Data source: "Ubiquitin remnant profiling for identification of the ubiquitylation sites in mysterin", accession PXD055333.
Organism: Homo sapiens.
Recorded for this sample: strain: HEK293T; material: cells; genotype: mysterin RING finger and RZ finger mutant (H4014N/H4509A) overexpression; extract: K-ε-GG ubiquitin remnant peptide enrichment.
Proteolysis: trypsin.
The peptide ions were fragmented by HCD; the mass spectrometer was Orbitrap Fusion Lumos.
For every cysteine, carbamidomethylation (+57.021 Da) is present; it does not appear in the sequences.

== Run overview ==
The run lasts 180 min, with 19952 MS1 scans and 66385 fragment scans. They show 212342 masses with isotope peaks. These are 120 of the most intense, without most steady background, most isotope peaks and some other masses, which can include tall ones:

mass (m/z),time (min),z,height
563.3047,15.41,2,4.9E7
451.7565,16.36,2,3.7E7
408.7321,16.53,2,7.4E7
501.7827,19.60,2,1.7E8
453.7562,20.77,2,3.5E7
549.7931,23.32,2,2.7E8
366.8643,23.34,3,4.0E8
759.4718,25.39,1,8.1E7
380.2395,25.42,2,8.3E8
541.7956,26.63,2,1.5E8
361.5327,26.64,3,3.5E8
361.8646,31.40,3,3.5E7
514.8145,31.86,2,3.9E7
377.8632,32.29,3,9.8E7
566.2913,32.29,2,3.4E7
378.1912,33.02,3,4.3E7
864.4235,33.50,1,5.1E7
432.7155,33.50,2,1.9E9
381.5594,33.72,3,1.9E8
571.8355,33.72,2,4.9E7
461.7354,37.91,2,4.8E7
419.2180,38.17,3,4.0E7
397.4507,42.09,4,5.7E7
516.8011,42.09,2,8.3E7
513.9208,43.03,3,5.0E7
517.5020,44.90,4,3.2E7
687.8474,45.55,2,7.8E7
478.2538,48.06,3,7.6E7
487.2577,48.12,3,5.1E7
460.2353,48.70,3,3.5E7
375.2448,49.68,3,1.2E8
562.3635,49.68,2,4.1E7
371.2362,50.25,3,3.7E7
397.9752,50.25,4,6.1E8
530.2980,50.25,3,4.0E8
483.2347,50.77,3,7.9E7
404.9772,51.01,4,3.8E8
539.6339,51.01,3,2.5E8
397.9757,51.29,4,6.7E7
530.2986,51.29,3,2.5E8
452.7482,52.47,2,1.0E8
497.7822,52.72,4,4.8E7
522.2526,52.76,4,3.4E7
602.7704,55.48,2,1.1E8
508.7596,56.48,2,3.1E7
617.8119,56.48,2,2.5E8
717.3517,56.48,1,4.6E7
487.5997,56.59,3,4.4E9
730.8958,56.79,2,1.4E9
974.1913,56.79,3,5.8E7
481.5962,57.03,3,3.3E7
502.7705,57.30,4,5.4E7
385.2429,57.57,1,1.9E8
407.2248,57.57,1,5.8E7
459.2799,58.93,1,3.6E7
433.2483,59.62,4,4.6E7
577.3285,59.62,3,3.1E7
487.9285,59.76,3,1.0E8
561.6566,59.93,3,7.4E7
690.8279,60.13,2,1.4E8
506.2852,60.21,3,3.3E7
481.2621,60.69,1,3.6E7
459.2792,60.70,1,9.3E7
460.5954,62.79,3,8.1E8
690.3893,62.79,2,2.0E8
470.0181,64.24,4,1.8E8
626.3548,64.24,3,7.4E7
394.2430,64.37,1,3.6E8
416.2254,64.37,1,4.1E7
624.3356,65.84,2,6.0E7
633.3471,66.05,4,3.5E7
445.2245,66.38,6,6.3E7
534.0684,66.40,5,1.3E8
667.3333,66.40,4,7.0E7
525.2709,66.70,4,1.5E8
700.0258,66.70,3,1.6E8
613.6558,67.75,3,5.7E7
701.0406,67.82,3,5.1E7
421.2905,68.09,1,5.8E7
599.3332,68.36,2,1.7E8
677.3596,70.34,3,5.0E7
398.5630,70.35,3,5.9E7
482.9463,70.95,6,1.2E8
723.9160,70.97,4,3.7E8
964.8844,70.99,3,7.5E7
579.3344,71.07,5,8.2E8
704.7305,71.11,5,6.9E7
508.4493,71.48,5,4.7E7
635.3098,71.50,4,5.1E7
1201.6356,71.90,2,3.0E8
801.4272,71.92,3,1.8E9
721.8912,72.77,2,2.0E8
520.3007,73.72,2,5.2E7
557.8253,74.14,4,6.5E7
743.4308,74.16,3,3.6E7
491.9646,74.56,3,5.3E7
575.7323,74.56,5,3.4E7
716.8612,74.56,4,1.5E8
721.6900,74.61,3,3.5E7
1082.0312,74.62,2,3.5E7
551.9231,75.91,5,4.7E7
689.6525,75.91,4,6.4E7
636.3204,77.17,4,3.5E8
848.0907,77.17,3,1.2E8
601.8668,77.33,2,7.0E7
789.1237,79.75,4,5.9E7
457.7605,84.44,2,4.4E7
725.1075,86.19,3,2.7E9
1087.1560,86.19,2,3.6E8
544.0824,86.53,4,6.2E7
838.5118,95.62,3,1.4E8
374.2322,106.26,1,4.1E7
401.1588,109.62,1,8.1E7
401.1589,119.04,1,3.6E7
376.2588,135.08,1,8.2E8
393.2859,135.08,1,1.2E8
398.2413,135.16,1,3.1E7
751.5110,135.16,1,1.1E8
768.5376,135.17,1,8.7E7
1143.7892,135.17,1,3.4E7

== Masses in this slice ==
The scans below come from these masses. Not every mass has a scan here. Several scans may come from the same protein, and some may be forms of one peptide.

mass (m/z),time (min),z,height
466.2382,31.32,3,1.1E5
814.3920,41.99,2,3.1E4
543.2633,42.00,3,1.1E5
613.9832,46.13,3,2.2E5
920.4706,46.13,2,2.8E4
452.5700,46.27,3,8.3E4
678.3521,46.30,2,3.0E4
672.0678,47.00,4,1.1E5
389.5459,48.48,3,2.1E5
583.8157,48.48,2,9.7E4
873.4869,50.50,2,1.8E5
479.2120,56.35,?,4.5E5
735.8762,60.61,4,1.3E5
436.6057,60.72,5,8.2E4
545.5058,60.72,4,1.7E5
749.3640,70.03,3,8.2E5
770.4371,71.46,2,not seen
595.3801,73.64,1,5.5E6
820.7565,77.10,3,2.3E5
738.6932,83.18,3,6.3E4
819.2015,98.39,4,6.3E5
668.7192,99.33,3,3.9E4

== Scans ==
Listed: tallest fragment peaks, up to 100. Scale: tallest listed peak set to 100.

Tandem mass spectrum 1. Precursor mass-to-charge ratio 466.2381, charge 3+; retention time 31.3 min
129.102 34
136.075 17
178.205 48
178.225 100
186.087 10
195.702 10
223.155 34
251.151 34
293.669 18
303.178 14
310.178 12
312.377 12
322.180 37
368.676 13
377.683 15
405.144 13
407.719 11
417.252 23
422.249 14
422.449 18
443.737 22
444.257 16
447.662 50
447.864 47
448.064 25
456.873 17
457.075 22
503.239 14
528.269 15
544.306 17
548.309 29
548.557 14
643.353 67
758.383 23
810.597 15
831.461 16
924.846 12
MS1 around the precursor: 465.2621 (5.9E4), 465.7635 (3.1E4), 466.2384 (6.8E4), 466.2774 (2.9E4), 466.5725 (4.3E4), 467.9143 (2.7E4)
Labelled peaks: 223.16: a2 | 251.15: b2 | 322.18: y4²⁺ | 368.68: b6-H2O²⁺ | 377.68: b6²⁺ | 417.25: y2 | 443.74: y6²⁺ | 643.35: y4 | 758.38: y5
Plausible peptides:
  HLMEKDPEK[GG]R [99%]
Source protein: Calcium/calmodulin-dependent protein kinase type 1 (CAMK1, Q14012)

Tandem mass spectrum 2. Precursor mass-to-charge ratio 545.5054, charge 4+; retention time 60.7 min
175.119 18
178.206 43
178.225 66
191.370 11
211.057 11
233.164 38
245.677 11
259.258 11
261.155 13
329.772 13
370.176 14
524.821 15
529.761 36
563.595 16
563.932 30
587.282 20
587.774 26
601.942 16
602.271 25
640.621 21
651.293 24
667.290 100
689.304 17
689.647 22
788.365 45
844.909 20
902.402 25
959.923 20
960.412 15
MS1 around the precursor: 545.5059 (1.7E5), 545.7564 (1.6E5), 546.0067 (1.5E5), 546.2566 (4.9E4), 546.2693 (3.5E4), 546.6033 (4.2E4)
Labelled peaks: 175.12: y1 | 233.16: a2 | 261.16: b2 | 529.76: y8²⁺ | 563.60: y12³⁺ | 563.93: y12³⁺ 13C | 587.28: y9²⁺ | 587.77: b9-H2O²⁺ | 601.94: y13³⁺ | 667.29: y10²⁺ | 689.30: y15³⁺ | 788.37: y11²⁺ | 844.91: y12²⁺ | 902.40: y13²⁺ | 959.92: y14²⁺
Plausible peptides:
  LFDDLK[GG]CDAERENFHR [99%]
Source protein: Protein unc-45 homolog A (UNC45A, Q9H3U1)

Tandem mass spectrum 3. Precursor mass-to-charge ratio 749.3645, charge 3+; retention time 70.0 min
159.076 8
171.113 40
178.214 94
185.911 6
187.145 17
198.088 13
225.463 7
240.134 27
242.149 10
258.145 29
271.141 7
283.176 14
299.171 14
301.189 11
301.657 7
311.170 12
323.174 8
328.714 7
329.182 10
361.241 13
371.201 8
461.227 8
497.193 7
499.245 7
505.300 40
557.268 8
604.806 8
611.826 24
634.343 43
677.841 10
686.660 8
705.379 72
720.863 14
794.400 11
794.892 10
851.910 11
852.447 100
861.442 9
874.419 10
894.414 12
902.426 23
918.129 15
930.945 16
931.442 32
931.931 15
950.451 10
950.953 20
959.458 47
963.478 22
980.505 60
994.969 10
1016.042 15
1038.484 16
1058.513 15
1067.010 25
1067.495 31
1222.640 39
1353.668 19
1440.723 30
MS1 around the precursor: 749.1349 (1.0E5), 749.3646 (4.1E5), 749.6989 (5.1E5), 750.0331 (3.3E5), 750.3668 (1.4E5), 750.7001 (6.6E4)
Labelled peaks: 159.08: SA internal | 171.11: b2 | 240.13: b3-H2O | 258.15: b3 | 301.19: a4 | 311.17: b4-H2O | 329.18: b4 | 361.24: y3 | 505.30: y5 | 611.83: y10²⁺ | 634.34: y6 | 705.38: y7 | 720.86: y12²⁺ | 794.40: y13²⁺ | 851.91: y14²⁺ | 852.45: y8 | 902.43: y15²⁺ | 930.95: y16²⁺ | 931.44: y16²⁺ 13C | 950.45: y17-H2O²⁺ | 950.95: y17-NH3²⁺ | 959.46: y17²⁺ | 963.48: y9-NH3 | 980.51: y9 | 994.97: y18²⁺ | 1038.48: y19²⁺ | 1067.01: y20²⁺ | 1222.64: y10 | 1353.67: y11 | 1440.72: y12
Plausible peptides:
  LGSAGGTDFSMK[GG]QFAEGSTLK [99%]
Source protein: Protein unc-45 homolog A (UNC45A, Q9H3U1)

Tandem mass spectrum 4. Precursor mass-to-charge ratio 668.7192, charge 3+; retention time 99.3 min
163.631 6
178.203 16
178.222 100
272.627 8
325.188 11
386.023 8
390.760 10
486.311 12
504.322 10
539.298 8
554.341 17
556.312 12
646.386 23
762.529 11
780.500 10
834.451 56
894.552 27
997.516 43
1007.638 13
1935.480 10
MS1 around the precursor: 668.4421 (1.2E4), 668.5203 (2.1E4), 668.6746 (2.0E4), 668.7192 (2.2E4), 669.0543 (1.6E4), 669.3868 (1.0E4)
Labelled peaks: 390.76: b7²⁺ | 504.32: b9²⁺ | 554.34: b5 | 646.39: y6 | 834.45: y8 | 894.55: b8 | 997.52: y9 | 1007.64: b9
Plausible peptides:
  RVANILINLYGMTAVLSR [90%]
Source protein: Complex I assembly factor ACAD9, mitochondrial (ACAD9, Q9H845)

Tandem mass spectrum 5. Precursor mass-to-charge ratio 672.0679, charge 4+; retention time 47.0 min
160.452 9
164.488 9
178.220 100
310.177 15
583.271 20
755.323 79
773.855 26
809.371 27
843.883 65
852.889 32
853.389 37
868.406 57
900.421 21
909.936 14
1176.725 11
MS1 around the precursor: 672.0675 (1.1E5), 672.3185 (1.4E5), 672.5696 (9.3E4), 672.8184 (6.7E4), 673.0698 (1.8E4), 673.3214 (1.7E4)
Labelled peaks: 310.18: y2 | 583.27: y5 | 755.32: y7 | 773.86: b13²⁺ | 809.37: b14²⁺ | 843.88: b15-H2O²⁺ | 852.89: b15²⁺ | 853.39: b15²⁺ 13C | 868.41: y8 | 900.42: b16-H2O²⁺
Plausible peptides:
  SKTSK[GG]THTDTESEASILGDSGEYK [45%]
  SK[GG]TSKTHTDTESEASILGDSGEYK [45%]
The peaks do not settle the modification site.
Source protein: Peptidyl-tRNA hydrolase 2, mitochondrial (PTRH2, Q9Y3E5)

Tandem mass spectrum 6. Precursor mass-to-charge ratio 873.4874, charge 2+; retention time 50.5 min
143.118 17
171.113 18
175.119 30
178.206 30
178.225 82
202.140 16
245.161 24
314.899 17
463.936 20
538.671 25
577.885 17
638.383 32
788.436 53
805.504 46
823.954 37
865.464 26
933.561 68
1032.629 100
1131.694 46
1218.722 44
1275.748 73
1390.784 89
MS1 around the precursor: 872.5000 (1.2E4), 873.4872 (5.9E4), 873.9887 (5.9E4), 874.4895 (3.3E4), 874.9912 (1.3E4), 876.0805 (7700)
Labelled peaks: 143.12: a2 | 171.11: b2 | 175.12: y1 | 638.38: y10²⁺ | 788.44: y13²⁺ | 805.50: y5 | 823.95: y14²⁺ | 933.56: y6 | 1032.63: y7 | 1131.69: y8 | 1218.72: y9 | 1275.75: y10 | 1390.78: y11
Plausible peptides:
  VAGQDGSVVQFK[GG]IKR [60%]
  VAGQDGSVVQFKIK[GG]R [35%]
The peaks do not settle the modification site.
Source protein: Small ubiquitin-related modifier 2 (SUMO2, P61956) (or a close relative)

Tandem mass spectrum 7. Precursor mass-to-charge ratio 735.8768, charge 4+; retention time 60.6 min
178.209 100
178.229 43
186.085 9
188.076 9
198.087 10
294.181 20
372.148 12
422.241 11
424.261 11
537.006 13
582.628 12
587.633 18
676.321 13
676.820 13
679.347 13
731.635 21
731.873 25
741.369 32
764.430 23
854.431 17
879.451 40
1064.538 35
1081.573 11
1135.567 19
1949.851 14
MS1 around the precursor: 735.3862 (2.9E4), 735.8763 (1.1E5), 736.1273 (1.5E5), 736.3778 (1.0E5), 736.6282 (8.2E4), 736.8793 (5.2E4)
Labelled peaks: 294.18: y2 | 422.24: y3 | 676.32: b12²⁺ | 676.82: b12²⁺ 13C | 764.43: y7 | 879.45: y8 | 1064.54: y10 | 1135.57: y11
Plausible peptides:
  EGVKTENNDHINLK[GG]VAGQDGSVVQFK [70%]
  EGVK[GG]TENNDHINLKVAGQDGSVVQFK [20%]
The peaks do not settle the modification site.
Source protein: Small ubiquitin-related modifier 2 (SUMO2, P61956)

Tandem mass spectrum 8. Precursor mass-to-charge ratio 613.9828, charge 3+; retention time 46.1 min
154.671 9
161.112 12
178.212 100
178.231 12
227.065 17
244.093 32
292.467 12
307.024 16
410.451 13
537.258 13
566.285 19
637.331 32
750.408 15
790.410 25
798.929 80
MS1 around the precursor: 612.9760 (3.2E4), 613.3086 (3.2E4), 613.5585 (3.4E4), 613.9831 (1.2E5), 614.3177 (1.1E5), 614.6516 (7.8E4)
Labelled peaks: 227.07: b2-NH3 | 244.09: b2 | 537.26: b8-NH3²⁺ | 637.33: y5 | 750.41: y6 | 790.41: y12-NH3²⁺ | 798.93: y12²⁺
Plausible peptides:
  DQPQHLEK[GG]IAYQQK [90%]
Source protein: Pleckstrin homology domain-containing family A member 7 (PLEKHA7, Q6IQ23)

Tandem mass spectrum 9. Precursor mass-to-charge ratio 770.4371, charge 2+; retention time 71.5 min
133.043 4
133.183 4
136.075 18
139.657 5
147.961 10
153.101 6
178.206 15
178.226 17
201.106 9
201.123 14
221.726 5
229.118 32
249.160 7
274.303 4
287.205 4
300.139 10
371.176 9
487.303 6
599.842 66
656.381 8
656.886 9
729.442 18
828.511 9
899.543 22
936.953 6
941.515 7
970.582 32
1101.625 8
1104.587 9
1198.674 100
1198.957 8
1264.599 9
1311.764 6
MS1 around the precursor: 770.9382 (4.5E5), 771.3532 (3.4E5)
Labelled peaks: 201.12: a2 | 229.12: b2 | 300.14: PMA internal | 371.18: PMAA internal | 487.30: y4 | 599.84: y10²⁺ | 656.38: y11²⁺ | 656.89: y11²⁺ 13C | 729.44: y5 | 828.51: y6 | 899.54: y7 | 970.58: y8 | 1101.63: y9 | 1198.67: y10 | 1311.76: y11
Plausible peptides:
  EVIPMAAVK[GG]QALR [99%]
Source protein: Bcl-2-like protein 1 (BCL2L1, Q07817)

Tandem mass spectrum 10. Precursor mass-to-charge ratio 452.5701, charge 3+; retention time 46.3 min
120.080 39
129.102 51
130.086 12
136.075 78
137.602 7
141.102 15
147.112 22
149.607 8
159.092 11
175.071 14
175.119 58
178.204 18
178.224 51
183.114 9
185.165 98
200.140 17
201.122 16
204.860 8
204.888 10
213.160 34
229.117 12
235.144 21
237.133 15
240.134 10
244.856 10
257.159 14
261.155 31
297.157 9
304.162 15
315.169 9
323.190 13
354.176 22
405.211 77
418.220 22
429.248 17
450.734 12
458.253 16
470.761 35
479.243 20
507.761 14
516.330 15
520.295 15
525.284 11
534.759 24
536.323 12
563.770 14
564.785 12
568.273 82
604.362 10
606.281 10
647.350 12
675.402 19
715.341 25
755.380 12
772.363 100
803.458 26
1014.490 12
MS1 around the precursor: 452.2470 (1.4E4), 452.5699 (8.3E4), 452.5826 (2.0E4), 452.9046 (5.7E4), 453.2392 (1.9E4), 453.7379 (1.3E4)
Labelled peaks: 120.08: Imm-F | 136.08: Imm-Y | 175.12: y1 | 185.17: a2 | 201.12: VE-CO internal | 213.16: b2 | 229.12: VE internal | 304.16: y2 | 405.21: y3 | 568.27: y4 | 715.34: y5 | 772.36: y6
Plausible peptides:
  IVEK[GG]GFYTER [99%]
Source protein: Calcium/calmodulin-dependent protein kinase type 1 (CAMK1, Q14012)

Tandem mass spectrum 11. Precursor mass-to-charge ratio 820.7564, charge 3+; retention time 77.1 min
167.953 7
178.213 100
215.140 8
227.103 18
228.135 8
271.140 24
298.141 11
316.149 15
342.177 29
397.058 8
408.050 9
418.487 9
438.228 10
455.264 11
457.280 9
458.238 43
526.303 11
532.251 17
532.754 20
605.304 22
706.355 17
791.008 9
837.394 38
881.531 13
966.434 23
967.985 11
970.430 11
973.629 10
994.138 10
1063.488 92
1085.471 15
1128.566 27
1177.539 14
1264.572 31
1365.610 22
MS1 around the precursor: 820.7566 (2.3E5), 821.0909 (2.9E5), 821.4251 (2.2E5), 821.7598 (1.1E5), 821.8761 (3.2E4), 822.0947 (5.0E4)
Labelled peaks: 215.14: LT internal | 227.10: PE internal | 271.14: b3 | 342.18: b4 | 438.23: b5-NH3 | 455.26: b5 | 457.28: K[GG]LT internal | 458.24: y4 | 526.30: b6 | 532.25: y9²⁺ | 532.75: y9²⁺ 13C | 605.30: y5 | 706.36: y6 | 837.39: y7 | 881.53: b8 | 966.43: y8 | 967.99: y16²⁺ | 1063.49: y9 | 1177.54: y10 | 1264.57: y11 | 1365.61: y12
Plausible peptides:
  AAQALAK[GG]LTITSNPEMTFPGER [99%]
Source protein: Protein unc-45 homolog A (UNC45A, Q9H3U1)

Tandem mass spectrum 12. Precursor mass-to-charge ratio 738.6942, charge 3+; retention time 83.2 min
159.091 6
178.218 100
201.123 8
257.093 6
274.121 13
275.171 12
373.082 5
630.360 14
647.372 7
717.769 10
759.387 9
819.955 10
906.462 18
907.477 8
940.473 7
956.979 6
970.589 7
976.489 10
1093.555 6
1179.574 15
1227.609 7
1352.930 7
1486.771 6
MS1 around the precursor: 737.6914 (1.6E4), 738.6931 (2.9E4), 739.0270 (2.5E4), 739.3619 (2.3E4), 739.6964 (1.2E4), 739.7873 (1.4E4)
Labelled peaks: 159.09: Imm-W | 274.12: b2 | 275.17: y3 | 630.36: y7 | 759.39: y8 | 906.46: y9 | 1179.57: y11
Plausible peptides:
  LCENYIK[GG]SWFEGQGLAGK [90%]
Source protein: Protein unc-45 homolog A (UNC45A, Q9H3U1)

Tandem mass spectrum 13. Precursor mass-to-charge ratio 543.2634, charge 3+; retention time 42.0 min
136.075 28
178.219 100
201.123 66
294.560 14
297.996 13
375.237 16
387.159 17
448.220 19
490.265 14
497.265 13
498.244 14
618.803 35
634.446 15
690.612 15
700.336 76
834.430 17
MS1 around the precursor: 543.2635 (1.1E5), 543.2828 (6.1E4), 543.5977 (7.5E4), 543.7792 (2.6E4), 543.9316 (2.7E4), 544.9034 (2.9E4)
Labelled peaks: 136.08: Imm-Y | 201.12: a2 | 375.24: y3 | 490.27: y4 | 618.80: y9²⁺ | 700.34: y10²⁺ | 834.43: y7
Plausible peptides:
  DLYK[GG]CSEKDSIR [85%]
Source protein: Protein unc-45 homolog A (UNC45A, Q9H3U1)

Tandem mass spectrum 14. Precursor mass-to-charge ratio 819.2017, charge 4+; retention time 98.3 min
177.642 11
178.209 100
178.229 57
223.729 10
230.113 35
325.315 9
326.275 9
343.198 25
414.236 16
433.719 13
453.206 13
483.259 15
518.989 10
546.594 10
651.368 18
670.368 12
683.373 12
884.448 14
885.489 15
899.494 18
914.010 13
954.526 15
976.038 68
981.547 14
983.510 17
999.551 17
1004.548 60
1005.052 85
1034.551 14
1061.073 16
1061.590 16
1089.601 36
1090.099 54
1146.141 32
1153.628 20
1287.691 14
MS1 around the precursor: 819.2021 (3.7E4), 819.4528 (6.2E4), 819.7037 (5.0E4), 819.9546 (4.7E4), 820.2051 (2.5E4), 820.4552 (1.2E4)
Labelled peaks: 230.11: b2 | 343.20: b3 | 414.24: b4 | 884.45: b9 | 976.04: y17²⁺ | 983.51: b10 | 1004.55: y18²⁺ | 1005.05: y18²⁺ 13C | 1089.60: y20²⁺ | 1090.10: y20²⁺ 13C | 1146.14: y21²⁺ | 1153.63: b12
Plausible peptides:
  TQIAPGSQTVLGIGPGPADLIDKVTGHLK[GG]LY [60%]
  TQIAPGSQTVLGIGPGPADLIDK[GG]VTGHLKLY [30%]
The peaks do not settle the modification site.
Source protein: Peptidyl-tRNA hydrolase 2, mitochondrial (PTRH2, Q9Y3E5)

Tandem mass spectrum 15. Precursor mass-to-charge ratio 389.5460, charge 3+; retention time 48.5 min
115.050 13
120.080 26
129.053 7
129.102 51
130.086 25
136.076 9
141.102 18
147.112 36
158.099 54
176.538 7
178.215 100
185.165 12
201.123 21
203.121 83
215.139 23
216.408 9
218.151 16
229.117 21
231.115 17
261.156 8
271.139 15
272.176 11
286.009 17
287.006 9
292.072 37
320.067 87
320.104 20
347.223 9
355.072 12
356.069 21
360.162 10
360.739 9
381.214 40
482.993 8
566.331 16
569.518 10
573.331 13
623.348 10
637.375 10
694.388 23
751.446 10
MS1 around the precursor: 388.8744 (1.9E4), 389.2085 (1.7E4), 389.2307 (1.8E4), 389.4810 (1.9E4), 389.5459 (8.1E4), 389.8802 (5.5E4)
Labelled peaks: 129.10: y1-H2O | 130.09: y1-NH3 | 136.08: Imm-Y | 147.11: y1 | 201.12: y2-NH3 | 203.12: a2 | 218.15: y2 | 231.12: b2 | 360.16: b3 | 381.21: y3 | 623.35: y4 | 694.39: y5
Plausible peptides:
  MVELAK[GG]YAK [99%]
Source protein: Protein unc-45 homolog A (UNC45A, Q9H3U1)

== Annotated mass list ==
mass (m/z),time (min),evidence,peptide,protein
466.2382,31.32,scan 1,HLMEKDPEK[GG]R,CAMK1
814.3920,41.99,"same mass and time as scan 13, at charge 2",DLYK[GG]CSEKDSIR,UNC45A
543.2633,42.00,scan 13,DLYK[GG]CSEKDSIR,UNC45A
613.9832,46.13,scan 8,DQPQHLEK[GG]IAYQQK,PLEKHA7
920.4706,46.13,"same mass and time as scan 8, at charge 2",DQPQHLEK[GG]IAYQQK,PLEKHA7
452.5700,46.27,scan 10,IVEK[GG]GFYTER,CAMK1
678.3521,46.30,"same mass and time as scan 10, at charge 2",IVEK[GG]GFYTER,CAMK1
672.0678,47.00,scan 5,SKTSK[GG]THTDTESEASILGDSGEYK (site uncertain),PTRH2
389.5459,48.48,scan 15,MVELAK[GG]YAK,UNC45A
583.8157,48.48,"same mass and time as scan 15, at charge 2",MVELAK[GG]YAK,UNC45A
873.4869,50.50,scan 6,VAGQDGSVVQFK[GG]IKR (site uncertain),SUMO2 (or a close relative)
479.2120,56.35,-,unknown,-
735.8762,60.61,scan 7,EGVKTENNDHINLK[GG]VAGQDGSVVQFK (site uncertain),SUMO2
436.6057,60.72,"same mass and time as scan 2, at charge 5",LFDDLK[GG]CDAERENFHR,UNC45A
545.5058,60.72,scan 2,LFDDLK[GG]CDAERENFHR,UNC45A
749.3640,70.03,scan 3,LGSAGGTDFSMK[GG]QFAEGSTLK,UNC45A
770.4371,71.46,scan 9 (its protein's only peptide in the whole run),EVIPMAAVK[GG]QALR,BCL2L1 (rests on one peptide)
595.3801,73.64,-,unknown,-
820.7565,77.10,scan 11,AAQALAK[GG]LTITSNPEMTFPGER,UNC45A
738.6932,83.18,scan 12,LCENYIK[GG]SWFEGQGLAGK,UNC45A
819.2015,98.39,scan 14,TQIAPGSQTVLGIGPGPADLIDKVTGHLK[GG]LY (site uncertain),PTRH2
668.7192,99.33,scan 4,RVANILINLYGMTAVLSR,ACAD9

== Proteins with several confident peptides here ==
- Scans 1 and 10: 2 peptides of Calcium/calmodulin-dependent protein kinase type 1 (CAMK1, Q14012). These scans cover residues 107-116 and 255-264 of its 370 residues.
- Scans 2, 3, 11, 12, 13 and 15: 6 peptides of Protein unc-45 homolog A (UNC45A, Q9H3U1). These scans cover residues 378-411, 484-495, 505-525, 609-617 and 708-729 of its 944 residues.
- Scans 5 and 14: 2 peptides of Peptidyl-tRNA hydrolase 2, mitochondrial (PTRH2, Q9Y3E5). These scans cover residues 43-66 and 149-179 of its 179 residues.
- Scans 6 and 7: 2 peptides of Small ubiquitin-related modifier 2 (SUMO2, P61956). These scans cover residues 8-36 of its 95 residues. 1 of the peptides could also come from a close relative.